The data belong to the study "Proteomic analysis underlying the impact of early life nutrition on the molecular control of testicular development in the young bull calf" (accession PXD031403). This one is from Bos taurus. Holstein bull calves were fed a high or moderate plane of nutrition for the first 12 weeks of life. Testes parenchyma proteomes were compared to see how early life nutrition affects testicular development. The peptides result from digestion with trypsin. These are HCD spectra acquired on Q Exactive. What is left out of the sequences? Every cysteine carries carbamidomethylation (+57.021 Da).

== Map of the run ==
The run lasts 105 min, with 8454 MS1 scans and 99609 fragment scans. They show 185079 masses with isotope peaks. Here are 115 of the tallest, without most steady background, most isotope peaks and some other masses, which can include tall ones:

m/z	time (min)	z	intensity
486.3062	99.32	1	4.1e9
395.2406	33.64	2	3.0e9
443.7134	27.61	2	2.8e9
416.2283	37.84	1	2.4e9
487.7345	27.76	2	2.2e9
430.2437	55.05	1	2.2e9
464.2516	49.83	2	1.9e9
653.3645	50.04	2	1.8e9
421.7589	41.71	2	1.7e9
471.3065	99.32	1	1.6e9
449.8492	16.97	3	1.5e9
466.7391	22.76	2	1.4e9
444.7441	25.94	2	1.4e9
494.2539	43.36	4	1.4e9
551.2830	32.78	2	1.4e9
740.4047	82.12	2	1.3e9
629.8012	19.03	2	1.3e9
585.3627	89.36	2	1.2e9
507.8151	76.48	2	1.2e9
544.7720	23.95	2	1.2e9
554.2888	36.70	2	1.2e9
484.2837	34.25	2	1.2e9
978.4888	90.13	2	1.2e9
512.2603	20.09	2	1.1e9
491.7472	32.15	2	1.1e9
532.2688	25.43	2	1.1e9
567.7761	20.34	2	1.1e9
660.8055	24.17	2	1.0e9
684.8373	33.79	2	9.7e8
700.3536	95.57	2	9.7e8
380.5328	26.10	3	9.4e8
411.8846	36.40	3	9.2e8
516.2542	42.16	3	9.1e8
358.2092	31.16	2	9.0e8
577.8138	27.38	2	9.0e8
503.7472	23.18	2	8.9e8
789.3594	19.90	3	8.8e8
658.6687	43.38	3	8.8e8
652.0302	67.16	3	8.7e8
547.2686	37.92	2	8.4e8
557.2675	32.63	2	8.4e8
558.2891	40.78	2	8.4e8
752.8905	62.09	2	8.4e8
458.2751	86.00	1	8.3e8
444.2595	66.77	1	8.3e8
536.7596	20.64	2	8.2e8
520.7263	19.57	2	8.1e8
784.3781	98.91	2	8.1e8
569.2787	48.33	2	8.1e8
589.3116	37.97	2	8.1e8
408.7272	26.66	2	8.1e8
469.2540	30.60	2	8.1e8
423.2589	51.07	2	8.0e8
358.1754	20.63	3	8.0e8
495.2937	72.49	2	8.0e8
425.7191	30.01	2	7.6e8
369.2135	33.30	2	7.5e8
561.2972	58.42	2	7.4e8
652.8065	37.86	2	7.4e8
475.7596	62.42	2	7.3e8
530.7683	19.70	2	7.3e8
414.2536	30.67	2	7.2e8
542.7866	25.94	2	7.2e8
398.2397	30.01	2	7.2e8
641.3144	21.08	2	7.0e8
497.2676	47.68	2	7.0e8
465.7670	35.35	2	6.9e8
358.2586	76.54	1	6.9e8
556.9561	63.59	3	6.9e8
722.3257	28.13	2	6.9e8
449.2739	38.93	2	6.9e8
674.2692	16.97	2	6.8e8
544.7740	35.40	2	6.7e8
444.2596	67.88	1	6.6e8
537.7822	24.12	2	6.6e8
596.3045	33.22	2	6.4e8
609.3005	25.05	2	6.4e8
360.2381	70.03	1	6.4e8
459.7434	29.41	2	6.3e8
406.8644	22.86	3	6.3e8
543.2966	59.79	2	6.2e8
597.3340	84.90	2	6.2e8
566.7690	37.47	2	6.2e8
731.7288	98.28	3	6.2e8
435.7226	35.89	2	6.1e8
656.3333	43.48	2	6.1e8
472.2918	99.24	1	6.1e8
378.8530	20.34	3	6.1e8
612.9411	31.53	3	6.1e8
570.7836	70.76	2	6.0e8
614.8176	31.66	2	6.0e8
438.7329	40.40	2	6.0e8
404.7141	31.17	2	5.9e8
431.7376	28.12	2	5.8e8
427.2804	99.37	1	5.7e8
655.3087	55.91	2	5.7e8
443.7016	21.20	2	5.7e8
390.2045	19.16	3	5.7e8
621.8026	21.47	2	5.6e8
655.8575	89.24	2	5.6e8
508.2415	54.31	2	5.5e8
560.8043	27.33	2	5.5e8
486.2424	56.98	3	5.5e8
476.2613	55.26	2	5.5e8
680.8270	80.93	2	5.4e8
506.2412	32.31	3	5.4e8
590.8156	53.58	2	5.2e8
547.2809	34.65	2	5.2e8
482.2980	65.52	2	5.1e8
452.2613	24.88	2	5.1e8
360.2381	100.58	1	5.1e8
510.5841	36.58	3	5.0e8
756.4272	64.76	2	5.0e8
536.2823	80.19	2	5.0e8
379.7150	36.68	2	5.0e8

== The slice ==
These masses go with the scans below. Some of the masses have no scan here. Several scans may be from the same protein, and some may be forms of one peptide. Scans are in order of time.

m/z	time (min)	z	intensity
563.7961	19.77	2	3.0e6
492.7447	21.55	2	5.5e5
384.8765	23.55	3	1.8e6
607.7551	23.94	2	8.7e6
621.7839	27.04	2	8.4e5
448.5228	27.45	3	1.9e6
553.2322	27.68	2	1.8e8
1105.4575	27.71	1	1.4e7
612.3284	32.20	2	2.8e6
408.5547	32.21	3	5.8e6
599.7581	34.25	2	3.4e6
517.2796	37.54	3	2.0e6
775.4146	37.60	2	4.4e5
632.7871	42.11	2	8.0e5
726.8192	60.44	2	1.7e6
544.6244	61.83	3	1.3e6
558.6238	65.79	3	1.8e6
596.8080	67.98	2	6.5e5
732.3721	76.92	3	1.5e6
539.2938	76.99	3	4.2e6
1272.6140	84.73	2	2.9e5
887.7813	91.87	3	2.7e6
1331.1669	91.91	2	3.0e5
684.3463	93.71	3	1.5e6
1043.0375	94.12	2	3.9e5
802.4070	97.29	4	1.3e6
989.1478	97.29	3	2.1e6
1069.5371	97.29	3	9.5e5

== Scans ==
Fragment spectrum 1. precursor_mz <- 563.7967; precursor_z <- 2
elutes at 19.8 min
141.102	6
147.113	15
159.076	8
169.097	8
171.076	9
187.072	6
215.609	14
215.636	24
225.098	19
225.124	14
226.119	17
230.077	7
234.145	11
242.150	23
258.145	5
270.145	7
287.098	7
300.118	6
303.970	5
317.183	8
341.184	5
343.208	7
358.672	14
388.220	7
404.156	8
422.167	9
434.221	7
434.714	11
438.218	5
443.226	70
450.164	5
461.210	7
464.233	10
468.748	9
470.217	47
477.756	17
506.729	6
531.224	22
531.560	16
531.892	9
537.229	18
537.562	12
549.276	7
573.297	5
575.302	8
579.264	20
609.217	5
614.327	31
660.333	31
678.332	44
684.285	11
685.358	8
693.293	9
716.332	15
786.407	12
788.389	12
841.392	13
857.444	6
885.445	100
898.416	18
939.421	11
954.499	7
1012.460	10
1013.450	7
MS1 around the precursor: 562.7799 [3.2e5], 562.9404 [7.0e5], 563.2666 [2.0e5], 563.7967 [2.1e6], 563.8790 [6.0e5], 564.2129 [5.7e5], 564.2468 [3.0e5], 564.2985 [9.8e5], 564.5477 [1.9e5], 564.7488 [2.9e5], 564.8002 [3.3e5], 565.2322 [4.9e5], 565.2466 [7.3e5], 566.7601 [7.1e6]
Explained peaks: y8 = 885.445; y8++ = 443.226; y6 = 660.333; b2 = 242.150; b2-NH3 = 225.124; y7 = 788.389; y8-NH3++ = 434.714; y8-H2O++ = 434.221; y3 = 343.208; y5 = 573.297
Best candidate: LQPQSTEPAR
Confidence: secure
Protein: Hepatoma-derived growth factor-related protein 2 (HDGFL2, F1MT65)
Likely also present: GGDGYVDTESK (2+, m/z 564.25): y1 = 147.113; b3 = 230.077; y2 = 234.145; b4 = 287.098; b5 = 450.164; y4 = 464.233; y5 = 579.264; y6 = 678.332; y7 = 841.392; y8 = 898.416; y9 = 1013.450

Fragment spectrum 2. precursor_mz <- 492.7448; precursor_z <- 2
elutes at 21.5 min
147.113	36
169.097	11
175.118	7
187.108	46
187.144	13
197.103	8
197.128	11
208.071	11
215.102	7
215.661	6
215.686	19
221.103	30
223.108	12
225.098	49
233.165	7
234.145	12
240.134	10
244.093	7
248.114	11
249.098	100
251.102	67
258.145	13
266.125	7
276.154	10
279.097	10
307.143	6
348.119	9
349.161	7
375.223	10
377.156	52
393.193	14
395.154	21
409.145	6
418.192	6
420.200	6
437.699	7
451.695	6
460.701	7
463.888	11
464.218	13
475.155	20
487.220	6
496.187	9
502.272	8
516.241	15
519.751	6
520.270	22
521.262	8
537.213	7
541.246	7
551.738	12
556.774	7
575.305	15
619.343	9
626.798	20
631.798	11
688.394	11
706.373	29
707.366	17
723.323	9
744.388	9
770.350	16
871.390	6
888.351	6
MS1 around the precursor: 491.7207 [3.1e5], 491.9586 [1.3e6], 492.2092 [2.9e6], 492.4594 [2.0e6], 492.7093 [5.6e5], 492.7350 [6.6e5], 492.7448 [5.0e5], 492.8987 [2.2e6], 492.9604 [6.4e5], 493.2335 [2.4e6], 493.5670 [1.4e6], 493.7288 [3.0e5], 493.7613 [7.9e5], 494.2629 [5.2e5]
Explained peaks: y1 = 147.113; y6 = 770.350; a2 = 187.144; b2-H2O = 197.128; y4 = 541.246; y7 = 871.390; y2 = 307.143
Best candidate: LTTQAYCK
Confidence: probable
Protein: ER membrane protein complex subunit 8 (EMC8, Q32KL5)

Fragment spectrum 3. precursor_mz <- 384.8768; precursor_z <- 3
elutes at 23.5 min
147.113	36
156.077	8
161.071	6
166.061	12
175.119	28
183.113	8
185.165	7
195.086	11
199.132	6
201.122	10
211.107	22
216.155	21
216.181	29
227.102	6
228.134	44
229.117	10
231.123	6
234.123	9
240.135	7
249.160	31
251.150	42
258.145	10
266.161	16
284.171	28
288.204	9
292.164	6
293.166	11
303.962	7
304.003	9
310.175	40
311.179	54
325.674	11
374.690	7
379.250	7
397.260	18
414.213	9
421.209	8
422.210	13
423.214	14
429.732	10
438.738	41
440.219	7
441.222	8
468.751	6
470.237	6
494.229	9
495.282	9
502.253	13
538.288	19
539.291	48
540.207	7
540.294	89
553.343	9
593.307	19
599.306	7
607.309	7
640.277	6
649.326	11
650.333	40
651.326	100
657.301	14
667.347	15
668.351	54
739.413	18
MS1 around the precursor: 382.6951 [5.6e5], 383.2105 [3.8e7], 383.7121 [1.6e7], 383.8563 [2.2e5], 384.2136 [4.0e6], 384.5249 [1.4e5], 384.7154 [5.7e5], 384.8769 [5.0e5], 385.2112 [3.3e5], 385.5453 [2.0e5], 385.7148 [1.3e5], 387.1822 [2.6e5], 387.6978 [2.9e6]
Explained peaks: y8++ = 438.738; y1 = 147.113; a2 = 249.160; y2 = 284.171; y3 = 397.260; y7 = 739.413; y2-H2O = 266.161; b6 = 657.301; y8-H2O++ = 429.732; b3 = 414.213; y9++ = 495.282; y5 = 553.343; y3++ = 199.132
Best candidate: YLHGEGVIHK
Confidence: secure
Protein: Receptor-interacting serine/threonine-protein kinase 1 (RIPK1, A0AAF6DMH7)

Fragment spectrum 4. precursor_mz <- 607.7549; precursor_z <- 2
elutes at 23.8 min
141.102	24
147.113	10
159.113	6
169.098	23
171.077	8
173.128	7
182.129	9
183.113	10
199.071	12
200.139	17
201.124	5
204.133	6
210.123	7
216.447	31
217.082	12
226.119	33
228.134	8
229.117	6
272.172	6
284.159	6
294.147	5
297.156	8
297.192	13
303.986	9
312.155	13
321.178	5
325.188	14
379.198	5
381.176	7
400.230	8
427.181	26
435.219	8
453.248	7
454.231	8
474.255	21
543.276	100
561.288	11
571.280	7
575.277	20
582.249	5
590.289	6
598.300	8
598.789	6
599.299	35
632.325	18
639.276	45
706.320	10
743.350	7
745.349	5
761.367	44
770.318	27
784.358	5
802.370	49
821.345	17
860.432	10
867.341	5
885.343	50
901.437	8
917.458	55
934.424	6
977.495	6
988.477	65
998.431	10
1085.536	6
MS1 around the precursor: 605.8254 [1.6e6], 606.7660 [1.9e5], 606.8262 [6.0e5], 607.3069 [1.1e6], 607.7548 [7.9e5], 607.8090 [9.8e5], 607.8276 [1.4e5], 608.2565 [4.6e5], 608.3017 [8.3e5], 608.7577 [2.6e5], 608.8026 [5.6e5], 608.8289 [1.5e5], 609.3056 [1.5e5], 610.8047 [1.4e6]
Explained peaks: y8 = 885.343; y6 = 639.276; y7 = 770.318; b4-H2O = 427.181; y6-CH4SO = 575.277; y8-CH4SO = 821.345; b3-H2O = 312.155; b2-H2O = 199.071; b2 = 217.082; y1 = 147.113; y7-CH4SO = 706.320; y9 = 998.431; y4 = 435.219; y9-CH4SO = 934.424; y3 = 321.178; y8-H2O = 867.341
Best candidate: ESIDMGM[+15.9949]NSSK
Confidence: secure
Protein: Adrenodoxin, mitochondrial (FDX1, P00257)
Likely also present: GAPAGVEASPTEK (2+, m/z 607.31): b3 = 226.119; b4 = 297.156; b6 = 453.248; y4 = 474.255; y5 = 561.288; y6 = 632.325; y7 = 761.367; y8 = 860.432; y9 = 917.458

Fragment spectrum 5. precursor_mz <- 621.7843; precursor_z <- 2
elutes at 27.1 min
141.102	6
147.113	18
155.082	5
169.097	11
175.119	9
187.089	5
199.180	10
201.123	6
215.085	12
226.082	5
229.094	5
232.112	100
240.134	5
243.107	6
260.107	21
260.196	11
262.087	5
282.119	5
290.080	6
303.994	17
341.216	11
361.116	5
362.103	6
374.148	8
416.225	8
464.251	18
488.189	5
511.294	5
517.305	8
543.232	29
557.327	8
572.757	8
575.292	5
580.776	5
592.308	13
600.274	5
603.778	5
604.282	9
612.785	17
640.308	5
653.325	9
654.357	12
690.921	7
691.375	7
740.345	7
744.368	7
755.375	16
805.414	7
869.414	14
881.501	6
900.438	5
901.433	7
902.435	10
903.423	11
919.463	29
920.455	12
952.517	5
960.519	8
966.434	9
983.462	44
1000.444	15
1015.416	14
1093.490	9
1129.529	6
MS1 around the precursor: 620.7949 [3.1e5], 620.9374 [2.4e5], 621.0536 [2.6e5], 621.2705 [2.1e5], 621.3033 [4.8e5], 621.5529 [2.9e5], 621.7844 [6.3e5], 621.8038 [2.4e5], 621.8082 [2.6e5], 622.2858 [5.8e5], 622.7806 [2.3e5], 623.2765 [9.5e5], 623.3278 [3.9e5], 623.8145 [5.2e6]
Explained peaks: a2 = 232.112; y8 = 983.462; y8-CH4SO = 919.463; b2 = 260.107; y1 = 147.113; y4 = 464.251; precursor-H2O++ = 612.785; y6 = 755.375; y7 = 869.414; y5 = 592.308; y2 = 260.196; y8-NH3 = 966.434; b3 = 374.148; y6-CH4SO = 691.375; y7-CH4SO = 805.414; internal NN = 229.094; b4 = 488.189; y5-NH3 = 575.292
Best candidate: CVNNYQGM[+15.9949]LK
Confidence: secure
Protein: TIP41-like protein (TIPRL, A0A3Q1MI24)

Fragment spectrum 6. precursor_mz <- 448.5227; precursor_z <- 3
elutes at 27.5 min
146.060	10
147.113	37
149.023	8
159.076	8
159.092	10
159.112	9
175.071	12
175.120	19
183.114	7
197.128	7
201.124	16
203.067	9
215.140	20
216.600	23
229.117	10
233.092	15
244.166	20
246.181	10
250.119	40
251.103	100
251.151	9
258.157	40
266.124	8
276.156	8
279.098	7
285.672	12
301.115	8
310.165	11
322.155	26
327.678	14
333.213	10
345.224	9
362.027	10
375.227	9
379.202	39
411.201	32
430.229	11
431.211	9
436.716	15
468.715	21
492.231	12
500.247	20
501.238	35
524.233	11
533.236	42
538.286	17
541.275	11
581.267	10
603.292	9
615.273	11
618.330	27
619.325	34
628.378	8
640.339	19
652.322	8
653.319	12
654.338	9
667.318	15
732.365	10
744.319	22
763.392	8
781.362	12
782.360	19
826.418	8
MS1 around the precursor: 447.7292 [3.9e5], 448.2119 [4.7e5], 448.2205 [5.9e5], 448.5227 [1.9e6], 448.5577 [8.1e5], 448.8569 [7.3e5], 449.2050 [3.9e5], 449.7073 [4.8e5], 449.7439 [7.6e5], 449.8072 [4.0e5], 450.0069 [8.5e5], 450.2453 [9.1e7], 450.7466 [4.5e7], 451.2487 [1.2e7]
Explained peaks: a2 = 251.103; y8++ = 533.236; y2-CH4SO = 258.157; y6-CH4SO++ = 379.202; y8-CH4SO++ = 501.238; y6++ = 411.201; y2 = 322.155; y7++ = 468.715; internal DLRD = 500.247; y1 = 175.120; y7-CH4SO++ = 436.716; y8-H2O++ = 524.233; b2 = 279.098
Best candidate: DYEDLRDDM[+15.9949]R
Confidence: secure
Protein: Laminin subunit gamma-1 (LAMC1, F1MD77)

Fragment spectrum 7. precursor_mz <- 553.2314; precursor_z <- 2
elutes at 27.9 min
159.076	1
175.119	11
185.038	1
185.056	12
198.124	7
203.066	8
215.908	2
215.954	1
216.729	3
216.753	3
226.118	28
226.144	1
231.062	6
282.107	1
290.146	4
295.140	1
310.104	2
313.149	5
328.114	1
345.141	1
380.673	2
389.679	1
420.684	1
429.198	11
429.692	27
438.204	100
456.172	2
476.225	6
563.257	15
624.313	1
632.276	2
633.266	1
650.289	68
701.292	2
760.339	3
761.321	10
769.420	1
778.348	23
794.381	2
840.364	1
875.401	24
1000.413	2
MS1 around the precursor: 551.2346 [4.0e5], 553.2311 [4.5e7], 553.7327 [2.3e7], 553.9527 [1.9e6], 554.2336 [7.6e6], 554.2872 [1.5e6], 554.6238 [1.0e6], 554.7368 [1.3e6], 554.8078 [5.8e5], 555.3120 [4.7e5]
Explained peaks: y7++ = 438.204; y5 = 650.289; internal PQ = 226.118; y7-NH3++ = 429.692; y7 = 875.401; y6 = 778.348; y4 = 563.257; y1 = 175.119; y7-H2O++ = 429.198; y6-NH3 = 761.321; a2 = 203.066; internal PQ-CO = 198.124; y3 = 476.225; b2 = 231.062; internal PQS = 313.149; y2 = 290.146; y6-H2O = 760.339; y6-H2O++ = 380.673; internal PQSSWD = 701.292; b3-H2O = 310.104; y5-H2O = 632.276; b4 = 456.172; y6++ = 389.679; internal PQS-H2O = 295.140; b3 = 328.114; y5-NH3 = 633.266
Best candidate: DDPQSSWDR
Confidence: secure
Protein: Apolipoprotein A-I (APOA1, P15497)

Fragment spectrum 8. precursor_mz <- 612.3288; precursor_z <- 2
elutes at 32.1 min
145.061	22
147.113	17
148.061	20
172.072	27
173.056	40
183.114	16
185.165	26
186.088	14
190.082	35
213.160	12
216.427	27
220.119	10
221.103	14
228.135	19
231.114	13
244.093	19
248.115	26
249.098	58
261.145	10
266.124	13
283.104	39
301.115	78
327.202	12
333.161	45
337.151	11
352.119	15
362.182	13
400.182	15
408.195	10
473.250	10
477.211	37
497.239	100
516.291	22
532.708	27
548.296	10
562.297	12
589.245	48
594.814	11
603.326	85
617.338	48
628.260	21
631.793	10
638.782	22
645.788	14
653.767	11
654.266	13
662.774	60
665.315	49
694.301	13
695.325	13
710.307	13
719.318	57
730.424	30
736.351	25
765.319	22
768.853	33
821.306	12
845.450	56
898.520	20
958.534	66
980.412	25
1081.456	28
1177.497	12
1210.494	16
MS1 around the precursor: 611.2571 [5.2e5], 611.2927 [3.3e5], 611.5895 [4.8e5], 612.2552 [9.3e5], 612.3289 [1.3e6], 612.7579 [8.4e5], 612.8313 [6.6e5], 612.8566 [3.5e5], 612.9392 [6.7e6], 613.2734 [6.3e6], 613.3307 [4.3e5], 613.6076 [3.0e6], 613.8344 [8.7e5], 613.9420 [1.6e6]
Explained peaks: precursor-H2O++ = 603.326; y9 = 958.534; b2-NH3 = 249.098; y8 = 845.450; y6 = 617.338; b4-NH3 = 477.211; y7 = 730.424; b2-H2O = 248.115; y5 = 516.291; b3-NH3 = 362.182; b2 = 266.124; y10++ = 548.296
Best candidate: QHLDITGGQVR
Confidence: secure
Protein: Glutamine--tRNA ligase (QARS1, Q3MHH4)
Likely also present: DGQVINETSQHHDDLE (3+, m/z 612.94): y1 = 148.061; b2 = 173.056; y2 = 261.145; b3 = 301.115; b4 = 400.182; y5 = 628.260; y6 = 765.319; y8 = 980.412; y9 = 1081.456; y10 = 1210.494

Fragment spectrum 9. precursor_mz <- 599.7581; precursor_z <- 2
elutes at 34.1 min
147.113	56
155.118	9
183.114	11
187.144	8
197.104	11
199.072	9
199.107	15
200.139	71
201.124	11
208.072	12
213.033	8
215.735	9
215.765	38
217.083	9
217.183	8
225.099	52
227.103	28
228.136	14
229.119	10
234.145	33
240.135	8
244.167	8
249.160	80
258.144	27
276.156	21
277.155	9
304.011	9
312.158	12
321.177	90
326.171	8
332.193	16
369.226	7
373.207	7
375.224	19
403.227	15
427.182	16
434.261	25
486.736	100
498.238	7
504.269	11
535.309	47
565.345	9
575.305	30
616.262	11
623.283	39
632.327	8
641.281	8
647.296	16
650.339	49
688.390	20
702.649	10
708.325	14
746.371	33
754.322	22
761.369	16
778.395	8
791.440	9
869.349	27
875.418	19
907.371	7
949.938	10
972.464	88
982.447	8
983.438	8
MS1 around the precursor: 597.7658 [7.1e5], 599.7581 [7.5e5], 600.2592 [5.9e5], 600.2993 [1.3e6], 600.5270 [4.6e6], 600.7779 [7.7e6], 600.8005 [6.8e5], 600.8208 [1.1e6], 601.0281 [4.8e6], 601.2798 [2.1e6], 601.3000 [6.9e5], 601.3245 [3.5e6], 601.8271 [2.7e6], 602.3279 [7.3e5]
Against scan 4, this peptide measures about 15.99 Da lighter. Recurring here: that scan's b2, y1 and y3. Moved by the same mass: scan 4's y6 to 623.283, y7 to 754.322, y8 to 869.349.
Explained peaks: y3 = 321.177; y1 = 147.113; y6 = 623.283; y2 = 234.145; y8 = 869.349; y7 = 754.322; b4-H2O = 427.182; b3-H2O = 312.158; b2-H2O = 199.072; b2 = 217.083
Best candidate: ESIDMGMNSSK
Confidence: secure
Protein: Adrenodoxin, mitochondrial (FDX1, P00257)

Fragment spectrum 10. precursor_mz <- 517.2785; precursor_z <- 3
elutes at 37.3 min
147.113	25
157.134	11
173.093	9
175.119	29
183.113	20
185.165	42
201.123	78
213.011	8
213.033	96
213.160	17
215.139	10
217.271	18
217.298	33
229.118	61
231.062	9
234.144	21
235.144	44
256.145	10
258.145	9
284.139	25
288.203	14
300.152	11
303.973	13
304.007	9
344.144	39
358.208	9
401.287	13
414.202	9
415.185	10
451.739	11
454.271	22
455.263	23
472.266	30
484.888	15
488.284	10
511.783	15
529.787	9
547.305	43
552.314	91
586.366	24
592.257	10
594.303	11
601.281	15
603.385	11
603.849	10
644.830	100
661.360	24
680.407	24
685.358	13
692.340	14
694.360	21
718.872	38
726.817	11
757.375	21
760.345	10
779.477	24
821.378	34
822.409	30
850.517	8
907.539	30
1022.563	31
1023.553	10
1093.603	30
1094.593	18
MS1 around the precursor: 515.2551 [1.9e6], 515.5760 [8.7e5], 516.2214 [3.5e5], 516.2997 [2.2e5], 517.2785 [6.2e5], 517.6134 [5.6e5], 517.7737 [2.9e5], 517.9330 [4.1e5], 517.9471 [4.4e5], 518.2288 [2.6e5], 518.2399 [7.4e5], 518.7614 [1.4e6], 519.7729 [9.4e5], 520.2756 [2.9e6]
Explained peaks: y5 = 552.314; a2 = 201.123; b2 = 229.118; y11++ = 547.305; b3 = 344.144; y14++ = 718.872; y10 = 1022.563; y11 = 1093.603; y9 = 907.539; y1 = 147.113; y13++ = 661.360; y7 = 779.477; y6 = 680.407; y4 = 455.263; y9++ = 454.271; y10++ = 511.783; internal DDIA = 415.185; y12++ = 603.849; y3 = 358.208; internal DD = 231.062; y8 = 850.517
Best candidate: IDDIADGAVKPPPNK
Confidence: secure
Protein: Hepatoma-derived growth factor-related protein 2 (HDGFL2, F1MT65)

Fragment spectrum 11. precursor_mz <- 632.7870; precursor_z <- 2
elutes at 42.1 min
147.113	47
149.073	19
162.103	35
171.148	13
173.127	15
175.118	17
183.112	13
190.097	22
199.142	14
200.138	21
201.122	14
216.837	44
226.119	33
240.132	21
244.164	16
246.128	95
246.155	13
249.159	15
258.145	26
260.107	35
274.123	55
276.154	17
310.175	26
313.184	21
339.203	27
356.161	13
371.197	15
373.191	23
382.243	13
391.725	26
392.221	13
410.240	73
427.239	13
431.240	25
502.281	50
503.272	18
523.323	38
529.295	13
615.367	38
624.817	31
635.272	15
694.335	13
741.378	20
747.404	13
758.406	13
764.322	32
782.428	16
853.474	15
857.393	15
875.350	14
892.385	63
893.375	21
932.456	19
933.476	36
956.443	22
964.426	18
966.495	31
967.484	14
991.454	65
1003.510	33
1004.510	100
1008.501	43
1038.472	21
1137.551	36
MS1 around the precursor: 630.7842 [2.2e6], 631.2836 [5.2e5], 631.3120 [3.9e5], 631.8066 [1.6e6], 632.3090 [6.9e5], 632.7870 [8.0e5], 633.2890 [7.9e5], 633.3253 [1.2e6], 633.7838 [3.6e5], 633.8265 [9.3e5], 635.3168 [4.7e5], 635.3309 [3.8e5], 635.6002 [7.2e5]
Explained peaks: a2 = 246.128; y8 = 991.454; y7 = 892.385; b2 = 274.123; y6 = 764.322; b3 = 373.191; y1 = 175.118; y5 = 635.272; y7-NH3 = 875.350; y2 = 246.155
Best candidate: CLVQEEMEAR
Confidence: secure
Protein: Capping protein inhibiting regulator of actin dynamics (CRACD, F1MW73)

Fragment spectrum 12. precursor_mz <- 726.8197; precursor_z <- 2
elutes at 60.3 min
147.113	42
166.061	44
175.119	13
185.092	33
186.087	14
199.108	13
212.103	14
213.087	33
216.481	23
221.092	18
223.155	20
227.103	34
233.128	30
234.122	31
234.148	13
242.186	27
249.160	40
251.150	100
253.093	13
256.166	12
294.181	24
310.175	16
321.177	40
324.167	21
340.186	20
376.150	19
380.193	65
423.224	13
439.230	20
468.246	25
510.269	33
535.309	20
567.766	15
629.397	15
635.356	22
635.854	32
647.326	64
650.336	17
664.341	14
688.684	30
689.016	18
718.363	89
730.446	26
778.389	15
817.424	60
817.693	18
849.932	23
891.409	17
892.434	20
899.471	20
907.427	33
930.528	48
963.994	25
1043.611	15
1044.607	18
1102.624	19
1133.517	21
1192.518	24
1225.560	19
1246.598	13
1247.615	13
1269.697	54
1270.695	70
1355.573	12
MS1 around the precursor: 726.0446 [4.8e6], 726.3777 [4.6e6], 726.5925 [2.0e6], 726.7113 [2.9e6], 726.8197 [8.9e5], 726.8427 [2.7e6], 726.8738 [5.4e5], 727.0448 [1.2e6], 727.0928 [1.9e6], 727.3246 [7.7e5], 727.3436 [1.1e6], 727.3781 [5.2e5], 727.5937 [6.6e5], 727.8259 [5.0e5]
Explained peaks: y1 = 147.113; a2 = 233.128; y9 = 1192.518; b3 = 376.150; y7 = 891.409; y2 = 310.175; y10 = 1355.573
Best candidate: PYDWTYTTDYK
Confidence: favoured
Protein: TIP41-like protein (TIPRL, A0A3Q1MI24), if the peptide is right

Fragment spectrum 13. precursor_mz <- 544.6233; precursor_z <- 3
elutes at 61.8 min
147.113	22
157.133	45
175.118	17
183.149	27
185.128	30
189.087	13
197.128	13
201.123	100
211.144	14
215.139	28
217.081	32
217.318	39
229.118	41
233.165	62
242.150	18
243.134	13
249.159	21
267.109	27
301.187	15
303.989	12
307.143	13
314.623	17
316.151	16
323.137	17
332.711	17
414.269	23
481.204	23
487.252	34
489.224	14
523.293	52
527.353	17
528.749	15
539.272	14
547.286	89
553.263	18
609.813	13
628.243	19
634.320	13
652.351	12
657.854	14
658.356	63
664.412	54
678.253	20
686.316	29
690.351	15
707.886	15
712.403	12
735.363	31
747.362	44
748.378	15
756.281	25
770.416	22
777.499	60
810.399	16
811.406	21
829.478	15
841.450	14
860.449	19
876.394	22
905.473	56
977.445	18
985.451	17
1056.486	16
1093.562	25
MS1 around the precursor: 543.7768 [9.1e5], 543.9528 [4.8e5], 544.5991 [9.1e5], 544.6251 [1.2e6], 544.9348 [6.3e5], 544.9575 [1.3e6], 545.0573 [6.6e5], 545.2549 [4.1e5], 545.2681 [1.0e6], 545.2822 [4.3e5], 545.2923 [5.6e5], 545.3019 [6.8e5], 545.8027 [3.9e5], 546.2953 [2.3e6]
Explained peaks: y7 = 777.499; y6 = 664.412; precursor-CH4SO+++ = 523.293; b2 = 267.109; b4 = 481.204; y4 = 414.269; y1 = 147.113; b5 = 628.243; b9++ = 553.263; b5++ = 314.623; y6++ = 332.711; y5 = 527.353; y3 = 301.187
Best candidate: HEVDM[+15.9949]QVLHLLGPK
Confidence: secure
Protein: Glutamine--tRNA ligase (QARS1, Q3MHH4)

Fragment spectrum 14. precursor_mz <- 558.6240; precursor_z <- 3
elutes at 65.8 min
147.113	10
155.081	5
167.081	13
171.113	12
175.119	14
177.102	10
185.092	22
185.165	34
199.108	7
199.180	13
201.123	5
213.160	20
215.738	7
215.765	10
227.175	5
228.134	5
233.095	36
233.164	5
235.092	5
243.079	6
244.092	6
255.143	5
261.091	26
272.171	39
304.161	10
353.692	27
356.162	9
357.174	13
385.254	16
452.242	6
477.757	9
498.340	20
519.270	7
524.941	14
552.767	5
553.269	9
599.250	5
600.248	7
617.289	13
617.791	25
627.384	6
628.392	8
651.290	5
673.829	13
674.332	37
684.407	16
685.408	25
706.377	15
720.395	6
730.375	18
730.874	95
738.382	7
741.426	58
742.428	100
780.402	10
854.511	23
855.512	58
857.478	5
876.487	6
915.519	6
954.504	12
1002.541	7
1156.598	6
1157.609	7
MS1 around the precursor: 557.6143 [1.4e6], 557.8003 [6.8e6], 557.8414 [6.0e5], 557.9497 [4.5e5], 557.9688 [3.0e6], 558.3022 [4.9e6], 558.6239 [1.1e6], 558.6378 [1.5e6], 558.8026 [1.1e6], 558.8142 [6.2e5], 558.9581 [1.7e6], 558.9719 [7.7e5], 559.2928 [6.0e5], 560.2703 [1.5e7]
Explained peaks: y14+++ = 524.941; y8 = 954.504; a2 = 171.113; y1 = 147.113; y8++ = 477.757; y9-H2O++ = 519.270; b2 = 199.108; y10 isotope = 1157.609; y13++ = 738.382; y6 = 720.395; y10 = 1156.598; a3 = 228.134; b12++ = 651.290
Best candidate: TPGYVTTPHTMDLLK
Confidence: probable
Protein: Glutamine--tRNA ligase (QARS1, Q3MHH4)
Likely also present: EMLGGEIIPR (2+, m/z 557.80): y1 = 175.119; b2 = 261.091; y2 = 272.171; y3 = 385.254; y4 = 498.340; y5 = 627.384; y6 = 684.407; y7 = 741.426; y8 = 854.511

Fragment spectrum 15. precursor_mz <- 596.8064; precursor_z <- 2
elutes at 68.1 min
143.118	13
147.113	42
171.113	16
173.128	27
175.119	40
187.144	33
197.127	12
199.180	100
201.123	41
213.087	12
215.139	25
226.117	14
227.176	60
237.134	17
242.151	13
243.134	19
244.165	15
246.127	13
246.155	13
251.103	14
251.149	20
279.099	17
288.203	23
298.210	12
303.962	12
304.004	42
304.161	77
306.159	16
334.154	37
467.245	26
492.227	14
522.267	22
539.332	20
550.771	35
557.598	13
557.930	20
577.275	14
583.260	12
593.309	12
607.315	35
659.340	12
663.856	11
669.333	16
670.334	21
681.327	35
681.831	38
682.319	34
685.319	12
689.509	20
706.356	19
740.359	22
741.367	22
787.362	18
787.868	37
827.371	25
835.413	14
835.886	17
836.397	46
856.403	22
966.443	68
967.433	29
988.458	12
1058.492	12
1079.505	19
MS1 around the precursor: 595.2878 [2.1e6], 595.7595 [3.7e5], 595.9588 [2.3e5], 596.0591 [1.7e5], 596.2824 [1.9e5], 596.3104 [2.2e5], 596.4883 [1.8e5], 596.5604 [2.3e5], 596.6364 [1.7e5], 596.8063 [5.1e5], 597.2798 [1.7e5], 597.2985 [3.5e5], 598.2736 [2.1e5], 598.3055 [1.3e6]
Explained peaks: a2 = 199.180; y8 = 966.443; b2 = 227.176; y1 = 175.119; y6 = 706.356; y2 = 306.159; y7 = 835.413; y4 = 492.227
Best candidate: IIMETIEGMR
Confidence: secure
Protein: Receptor-interacting serine/threonine-protein kinase 1 (RIPK1, A0AAF6DMH7)

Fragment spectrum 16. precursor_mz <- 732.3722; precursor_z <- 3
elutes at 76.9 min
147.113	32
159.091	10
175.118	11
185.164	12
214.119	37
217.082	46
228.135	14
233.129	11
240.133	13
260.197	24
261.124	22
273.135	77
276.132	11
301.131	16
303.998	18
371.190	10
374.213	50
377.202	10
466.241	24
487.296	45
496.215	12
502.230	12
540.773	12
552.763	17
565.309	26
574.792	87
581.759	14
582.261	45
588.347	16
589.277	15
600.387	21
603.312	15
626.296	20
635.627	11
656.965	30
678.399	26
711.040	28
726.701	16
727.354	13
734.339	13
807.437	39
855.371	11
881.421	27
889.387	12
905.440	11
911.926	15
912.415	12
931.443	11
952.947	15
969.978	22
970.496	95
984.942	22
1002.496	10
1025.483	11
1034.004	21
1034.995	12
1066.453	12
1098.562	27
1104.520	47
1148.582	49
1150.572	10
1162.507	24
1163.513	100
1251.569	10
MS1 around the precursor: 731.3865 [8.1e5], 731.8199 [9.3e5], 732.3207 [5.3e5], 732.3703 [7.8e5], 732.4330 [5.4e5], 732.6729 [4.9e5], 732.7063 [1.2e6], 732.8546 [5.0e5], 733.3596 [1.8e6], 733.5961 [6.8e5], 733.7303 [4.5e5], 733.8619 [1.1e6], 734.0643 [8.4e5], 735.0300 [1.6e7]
Explained peaks: b10-NH3 = 1163.513; b10-NH3++ = 582.261; y1 = 147.113; precursor-CH4SO+++ = 711.040; y9++ = 565.309; b10-H2O = 1162.507; y2 = 260.197; y16++ = 969.978; y17++ = 1034.004; precursor-NH3+++ = 726.701; b15++ = 911.926; b10-H2O++ = 581.759; b2-NH3 = 240.133; y17-NH3++ = 1025.483
Best candidate: KQEAAIM[+15.9949]DYNRDIEEILK
Confidence: probable
Protein: Laminin subunit gamma-1 (LAMC1, F1MD77)
Likely also present: YGFQYELVQYR (2+, m/z 733.36): y1 = 175.118; y3 = 466.241; b4 = 496.215; y6 = 807.437; y7 = 970.496; y8 = 1098.562

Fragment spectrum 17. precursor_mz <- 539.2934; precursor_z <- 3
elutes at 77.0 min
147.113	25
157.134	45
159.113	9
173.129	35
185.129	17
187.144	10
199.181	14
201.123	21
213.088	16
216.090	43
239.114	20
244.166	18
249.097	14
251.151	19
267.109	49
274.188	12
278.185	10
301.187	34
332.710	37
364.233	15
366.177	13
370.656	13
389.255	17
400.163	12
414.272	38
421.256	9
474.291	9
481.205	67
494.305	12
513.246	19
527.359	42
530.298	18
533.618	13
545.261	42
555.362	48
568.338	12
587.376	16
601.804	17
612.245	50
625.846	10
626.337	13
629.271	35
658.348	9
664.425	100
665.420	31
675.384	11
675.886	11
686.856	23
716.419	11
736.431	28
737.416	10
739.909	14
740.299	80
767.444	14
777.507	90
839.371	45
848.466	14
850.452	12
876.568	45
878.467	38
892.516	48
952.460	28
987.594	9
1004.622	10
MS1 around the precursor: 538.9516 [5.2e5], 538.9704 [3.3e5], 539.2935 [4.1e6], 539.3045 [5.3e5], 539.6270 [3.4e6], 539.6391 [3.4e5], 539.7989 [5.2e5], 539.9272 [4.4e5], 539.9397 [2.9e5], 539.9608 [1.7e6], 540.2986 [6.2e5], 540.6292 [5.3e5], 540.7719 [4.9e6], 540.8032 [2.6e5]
Against scan 13, the neutral mass is about 15.99 Da lighter. Recurring here: scan 13's b2, b4, y1, y3, y4, y5, y6++ and y7. Shifted by that mass, divided by the ion's charge: that scan's b5 to 612.245, b9++ to 545.261.
Explained peaks: y7 = 777.507; b6 = 740.299; b4 = 481.205; b5 = 612.245; b2 = 267.109; b7 = 839.371; y8 = 876.568; y5 = 527.359; b9++ = 545.261; y4 = 414.272; y6++ = 332.710; y3 = 301.187; b8 = 952.460; y1 = 147.113; b12++ = 686.856; a2 = 239.114; internal LH = 251.151; y2 = 244.166; y7++ = 389.255; b10++ = 601.804; internal LHL = 364.233; b2-H2O = 249.097; y13++ = 739.909; b3 = 366.177; b6++ = 370.656; precursor-NH3+++ = 533.618; y9-NH3++ = 494.305; y10++ = 568.338; y12++ isotope = 675.886; y12++ = 675.384; y11++ = 625.846; y9 = 1004.622; b11++ = 658.348; internal HLLG = 421.256; y9-NH3 = 987.594
Best candidate: HEVDMQVLHLLGPK
Confidence: secure
Protein: Glutamine--tRNA ligase (QARS1, Q3MHH4)
Likely also present: FHDIISDAEIEVVK (3+, m/z 538.95): b3 = 400.163; y4 = 474.291; b4 = 513.246; y5 = 587.376; y6 = 716.419

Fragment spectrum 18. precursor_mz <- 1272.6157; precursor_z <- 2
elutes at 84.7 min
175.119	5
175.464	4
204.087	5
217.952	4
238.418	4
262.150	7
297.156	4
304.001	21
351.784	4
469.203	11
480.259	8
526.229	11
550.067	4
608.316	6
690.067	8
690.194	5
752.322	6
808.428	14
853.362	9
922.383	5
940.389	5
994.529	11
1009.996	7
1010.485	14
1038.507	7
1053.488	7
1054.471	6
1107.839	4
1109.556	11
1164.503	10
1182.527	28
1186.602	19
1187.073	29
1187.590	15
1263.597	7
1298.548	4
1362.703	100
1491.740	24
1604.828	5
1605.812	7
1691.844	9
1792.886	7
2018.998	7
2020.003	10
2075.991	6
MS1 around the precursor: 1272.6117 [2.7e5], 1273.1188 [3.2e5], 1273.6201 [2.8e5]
Explained peaks: y13 = 1362.703; b13 = 1182.527; y14 = 1491.740; y24++ = 1186.602; y7 = 808.428; b6 = 469.203; b7 = 526.229; y10 = 1109.556; y9 = 994.529; y19 isotope = 2020.003; b13-H2O = 1164.503; y16 = 1691.844; b10 = 853.362; y4 = 480.259; y19 = 2018.998; y19++ = 1009.996; b12 = 1053.488; y20++ = 1038.507; y2 = 262.150; y17 = 1792.886; precursor-H2O++ = 1263.597; y20 = 2075.991; y5 = 608.316; b9 = 752.322; y15 = 1604.828; y1 = 175.119; b11 = 940.389; b11-H2O = 922.383; internal PAGA = 297.156
Best candidate: GDPAGAGPETSLEPGVDSVSLQAFSR
Confidence: secure
Protein: RNA-binding protein 10 (RBM10, A0A3Q1NN09)

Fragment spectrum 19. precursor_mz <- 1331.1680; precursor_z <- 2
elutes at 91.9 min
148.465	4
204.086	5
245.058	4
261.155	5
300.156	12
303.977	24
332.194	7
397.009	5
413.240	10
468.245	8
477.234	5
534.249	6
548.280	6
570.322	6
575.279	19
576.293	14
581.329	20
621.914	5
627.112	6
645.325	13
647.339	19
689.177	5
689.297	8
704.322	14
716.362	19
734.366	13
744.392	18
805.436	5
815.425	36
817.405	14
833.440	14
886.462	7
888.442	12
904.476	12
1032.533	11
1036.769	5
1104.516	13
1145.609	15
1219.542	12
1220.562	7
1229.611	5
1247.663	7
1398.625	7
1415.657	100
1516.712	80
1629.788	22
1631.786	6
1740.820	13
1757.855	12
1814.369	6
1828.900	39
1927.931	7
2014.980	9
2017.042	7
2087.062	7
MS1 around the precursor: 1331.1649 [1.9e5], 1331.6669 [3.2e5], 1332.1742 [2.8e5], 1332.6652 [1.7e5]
Explained peaks: y13 = 1415.657; y14 = 1516.712; y17 = 1828.900; b8-H2O = 815.425; y15 = 1629.788; b6 = 647.339; y5 = 575.279; b7-H2O = 716.362; b11 = 1145.609; b8 = 833.440; y6 = 704.322; y7 = 817.405; y10 = 1104.516; b7 = 734.366; y16-NH3 = 1740.820; y11 = 1219.542; y8 = 888.442; y16 = 1757.855; b3 = 300.156; b9 = 904.476; b10 = 1032.533; b4 = 413.240; y19 = 2014.980; y3 = 332.194; b20 = 2087.062; b9-H2O = 886.462; y13-NH3 = 1398.625; internal EIYA = 477.234; y2 = 261.155
Best candidate: AVEIYASVAQLTPVDSEALENEANK
Confidence: secure
Protein: Laminin subunit gamma-1 (LAMC1, F1MD77)

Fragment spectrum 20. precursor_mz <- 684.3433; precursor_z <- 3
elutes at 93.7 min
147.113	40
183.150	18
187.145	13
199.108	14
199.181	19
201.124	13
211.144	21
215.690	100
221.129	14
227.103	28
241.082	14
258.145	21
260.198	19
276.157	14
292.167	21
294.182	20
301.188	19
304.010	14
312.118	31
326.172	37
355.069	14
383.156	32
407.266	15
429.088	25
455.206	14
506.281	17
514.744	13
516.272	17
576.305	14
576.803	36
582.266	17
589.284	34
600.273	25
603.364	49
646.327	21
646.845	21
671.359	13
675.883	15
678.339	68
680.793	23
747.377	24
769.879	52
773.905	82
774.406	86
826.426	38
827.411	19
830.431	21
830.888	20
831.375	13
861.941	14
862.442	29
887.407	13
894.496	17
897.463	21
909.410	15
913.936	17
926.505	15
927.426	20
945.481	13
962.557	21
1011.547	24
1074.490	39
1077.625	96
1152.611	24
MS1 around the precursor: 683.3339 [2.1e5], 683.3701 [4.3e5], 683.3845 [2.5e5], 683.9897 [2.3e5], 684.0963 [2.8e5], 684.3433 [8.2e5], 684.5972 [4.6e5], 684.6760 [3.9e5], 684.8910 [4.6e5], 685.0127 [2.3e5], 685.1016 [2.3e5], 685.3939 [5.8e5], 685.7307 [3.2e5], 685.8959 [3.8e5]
Explained peaks: precursor-H2O+++ = 678.339; y12++ = 769.879; y1 = 147.113; y13++ = 826.426; b4-NH3 = 383.156; b3-NH3 = 312.118; y15++ = 897.463; y10++ = 646.845; y2 = 260.198; b2-NH3 = 241.082; y14++ = 861.941; b15-H2O++ = 887.407; y3++ = 187.145
Best candidate: QEAAIMDYNRDIEEILK
Confidence: secure
Protein: Laminin subunit gamma-1 (LAMC1, F1MD77)

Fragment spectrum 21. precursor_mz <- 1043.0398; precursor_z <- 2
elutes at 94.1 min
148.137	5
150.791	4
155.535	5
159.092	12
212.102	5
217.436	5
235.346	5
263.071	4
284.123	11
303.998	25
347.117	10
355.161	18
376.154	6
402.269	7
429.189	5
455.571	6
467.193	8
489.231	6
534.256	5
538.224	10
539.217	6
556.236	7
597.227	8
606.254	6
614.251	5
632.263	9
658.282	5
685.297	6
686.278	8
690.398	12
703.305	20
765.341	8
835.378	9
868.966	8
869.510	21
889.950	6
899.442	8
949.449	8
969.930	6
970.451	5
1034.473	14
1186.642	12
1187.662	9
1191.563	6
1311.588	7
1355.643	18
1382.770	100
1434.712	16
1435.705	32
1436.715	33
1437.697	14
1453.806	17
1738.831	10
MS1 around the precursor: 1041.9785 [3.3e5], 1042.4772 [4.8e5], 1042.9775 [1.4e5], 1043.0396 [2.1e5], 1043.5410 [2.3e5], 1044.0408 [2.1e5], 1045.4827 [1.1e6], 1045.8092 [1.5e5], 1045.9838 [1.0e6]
Explained peaks: y13 = 1382.770; y8 = 869.510; b7 = 703.305; internal PDAA = 355.161; y14 = 1453.806; Imm-W = 159.092; y11 = 1186.642; internal PDA = 284.123; b6 = 632.263; b7-NH3 = 686.278; y17++ = 868.966; b9 = 899.442; y4 = 402.269; b7-H2O = 685.297; b6-H2O = 614.251
Best candidate: FSNPDAAPVSTEPAWLALAK
Confidence: probable
Protein: Capping protein inhibiting regulator of actin dynamics (CRACD, F1MW73)

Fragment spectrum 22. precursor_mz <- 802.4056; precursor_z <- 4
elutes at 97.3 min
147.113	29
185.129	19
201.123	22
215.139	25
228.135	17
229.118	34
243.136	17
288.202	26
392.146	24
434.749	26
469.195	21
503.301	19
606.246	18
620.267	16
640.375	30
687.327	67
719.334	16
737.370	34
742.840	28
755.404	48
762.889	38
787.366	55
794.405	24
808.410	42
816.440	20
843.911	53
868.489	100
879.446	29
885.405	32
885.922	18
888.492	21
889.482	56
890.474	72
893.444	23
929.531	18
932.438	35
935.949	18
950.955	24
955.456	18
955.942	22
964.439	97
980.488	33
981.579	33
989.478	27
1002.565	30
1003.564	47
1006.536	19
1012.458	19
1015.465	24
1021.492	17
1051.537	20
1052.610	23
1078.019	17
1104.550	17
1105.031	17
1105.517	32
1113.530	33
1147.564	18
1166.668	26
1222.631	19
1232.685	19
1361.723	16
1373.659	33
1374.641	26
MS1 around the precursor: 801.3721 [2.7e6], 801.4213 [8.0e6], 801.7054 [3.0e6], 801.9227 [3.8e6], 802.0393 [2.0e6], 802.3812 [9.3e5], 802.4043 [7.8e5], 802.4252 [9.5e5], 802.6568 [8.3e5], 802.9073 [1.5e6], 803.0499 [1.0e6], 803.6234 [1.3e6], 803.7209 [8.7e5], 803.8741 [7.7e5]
Explained peaks: b7 = 868.489; y17++ = 964.439; b6 = 755.404; y17-CH4SO++ = 932.438; y20++ = 1113.530; b8 = 981.579; y15++ = 885.405; b11++ = 640.375; y1 = 147.113; b7++ = 434.749; b10 = 1166.668; internal FED = 392.146; b9 = 1052.610; y17-NH3++ = 955.942; y8 = 1006.536; y18-NH3++ = 1012.458; y19++ = 1078.019; y9-NH3 = 1104.550
Best candidate: LRELENLIANLGTGDEM[+15.9949]VTDQAFEDRLK
Confidence: probable
Protein: Laminin subunit gamma-1 (LAMC1, F1MD77)

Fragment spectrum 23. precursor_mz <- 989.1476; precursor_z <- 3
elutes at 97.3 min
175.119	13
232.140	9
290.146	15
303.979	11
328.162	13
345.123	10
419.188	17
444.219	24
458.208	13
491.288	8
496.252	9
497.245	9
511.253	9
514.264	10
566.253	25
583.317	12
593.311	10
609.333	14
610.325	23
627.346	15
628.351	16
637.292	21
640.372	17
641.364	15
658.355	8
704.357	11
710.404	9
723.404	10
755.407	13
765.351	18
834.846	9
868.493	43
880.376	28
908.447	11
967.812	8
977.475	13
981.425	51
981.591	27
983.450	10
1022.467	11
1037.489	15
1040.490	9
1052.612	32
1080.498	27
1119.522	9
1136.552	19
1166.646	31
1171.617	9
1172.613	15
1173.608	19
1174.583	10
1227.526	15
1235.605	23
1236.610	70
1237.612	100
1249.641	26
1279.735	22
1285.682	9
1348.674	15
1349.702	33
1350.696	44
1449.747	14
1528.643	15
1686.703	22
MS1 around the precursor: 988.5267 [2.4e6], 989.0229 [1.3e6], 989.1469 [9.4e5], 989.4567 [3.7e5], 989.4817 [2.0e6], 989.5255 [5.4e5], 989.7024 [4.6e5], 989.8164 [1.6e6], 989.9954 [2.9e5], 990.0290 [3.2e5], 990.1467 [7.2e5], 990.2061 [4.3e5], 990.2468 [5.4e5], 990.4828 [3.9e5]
Against scan 22, the neutral mass is about 241.17 Da lighter. Recurring here: scan 22's b6, b7, b8, b9, b10 and b11++. Shifted by that mass: that scan's y8 to 765.351 (y6 here).
Explained peaks: y8 = 981.425; b7 = 868.493; b9 = 1052.612; b10 = 1166.646; y7 = 880.376; y9 = 1080.498; b8 = 981.591; y4 = 566.253; y15 = 1686.703; b11 = 1279.735; y5 = 637.292; y6 = 765.351; y3 = 419.188; b11++ = 640.372; y2 = 290.146; b5 = 641.364; y10 = 1227.526; y13 = 1528.643; y1 = 175.119; b6 = 755.407; precursor-NH3+++ = 983.450; b13-H2O++ = 710.404; y15-H2O++ = 834.846; b8++ = 491.288; precursor-CH4SO+++ = 967.812
Best candidate: LRELENLIANLGTGDEM[+15.9949]VTDQAFEDR
Confidence: secure
Protein: Laminin subunit gamma-1 (LAMC1, F1MD77)

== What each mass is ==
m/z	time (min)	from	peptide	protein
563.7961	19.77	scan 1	LQPQSTEPAR	HDGFL2
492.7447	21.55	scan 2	LTTQAYCK	EMC8
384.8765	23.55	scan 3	YLHGEGVIHK	RIPK1
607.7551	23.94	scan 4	ESIDMGM[+15.9949]NSSK	FDX1
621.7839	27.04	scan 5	CVNNYQGM[+15.9949]LK	TIPRL
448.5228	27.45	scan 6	DYEDLRDDM[+15.9949]R	LAMC1
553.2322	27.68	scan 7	DDPQSSWDR	APOA1
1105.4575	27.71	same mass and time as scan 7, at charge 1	DDPQSSWDR	APOA1
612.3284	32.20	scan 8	QHLDITGGQVR	QARS1
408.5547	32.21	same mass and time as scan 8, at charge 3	QHLDITGGQVR	QARS1
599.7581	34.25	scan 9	ESIDMGMNSSK	FDX1
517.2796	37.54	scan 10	IDDIADGAVKPPPNK	HDGFL2
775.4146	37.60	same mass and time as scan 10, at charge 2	IDDIADGAVKPPPNK	HDGFL2
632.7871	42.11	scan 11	CLVQEEMEAR	CRACD
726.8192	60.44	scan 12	PYDWTYTTDYK (uncertain)	TIPRL, if the peptide is right
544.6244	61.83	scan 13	HEVDM[+15.9949]QVLHLLGPK	QARS1
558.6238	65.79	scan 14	TPGYVTTPHTMDLLK	QARS1
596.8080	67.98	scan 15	IIMETIEGMR	RIPK1
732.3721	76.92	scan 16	KQEAAIM[+15.9949]DYNRDIEEILK	LAMC1
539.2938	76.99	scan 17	HEVDMQVLHLLGPK	QARS1
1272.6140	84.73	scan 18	GDPAGAGPETSLEPGVDSVSLQAFSR	RBM10
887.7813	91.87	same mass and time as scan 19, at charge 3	AVEIYASVAQLTPVDSEALENEANK	LAMC1
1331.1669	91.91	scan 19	AVEIYASVAQLTPVDSEALENEANK	LAMC1
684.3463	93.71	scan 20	QEAAIMDYNRDIEEILK	LAMC1
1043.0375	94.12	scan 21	FSNPDAAPVSTEPAWLALAK	CRACD
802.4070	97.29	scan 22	LRELENLIANLGTGDEM[+15.9949]VTDQAFEDRLK	LAMC1
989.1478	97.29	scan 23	LRELENLIANLGTGDEM[+15.9949]VTDQAFEDR	LAMC1
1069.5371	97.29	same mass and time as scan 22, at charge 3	LRELENLIANLGTGDEM[+15.9949]VTDQAFEDRLK	LAMC1

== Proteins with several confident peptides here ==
- Scans 1 and 10: 2 peptides of Hepatoma-derived growth factor-related protein 2 (HDGFL2, F1MT65). These scans cover residues 25-39 and 415-424 of its 673 residues.
- Scans 3 and 15: 2 peptides of Receptor-interacting serine/threonine-protein kinase 1 (RIPK1, A0AAF6DMH7). These scans cover residues 118-137 of its 669 residues.
- Scans 6, 16, 19, 20, 22 and 23: 6 peptides of Laminin subunit gamma-1 (LAMC1, F1MD77). These scans cover residues 1048-1075, 1263-1287, 1305-1314 and 1566-1583 of its 1608 residues.
- Scans 8, 13, 14 and 17: 3 peptides of Glutamine--tRNA ligase (QARS1, Q3MHH4). These scans cover residues 167-180 and 240-265 of its 775 residues.
- Scans 11 and 21: 2 peptides of Capping protein inhibiting regulator of actin dynamics (CRACD, F1MW73). These scans cover residues 335-344 and 1275-1294 of its 1308 residues.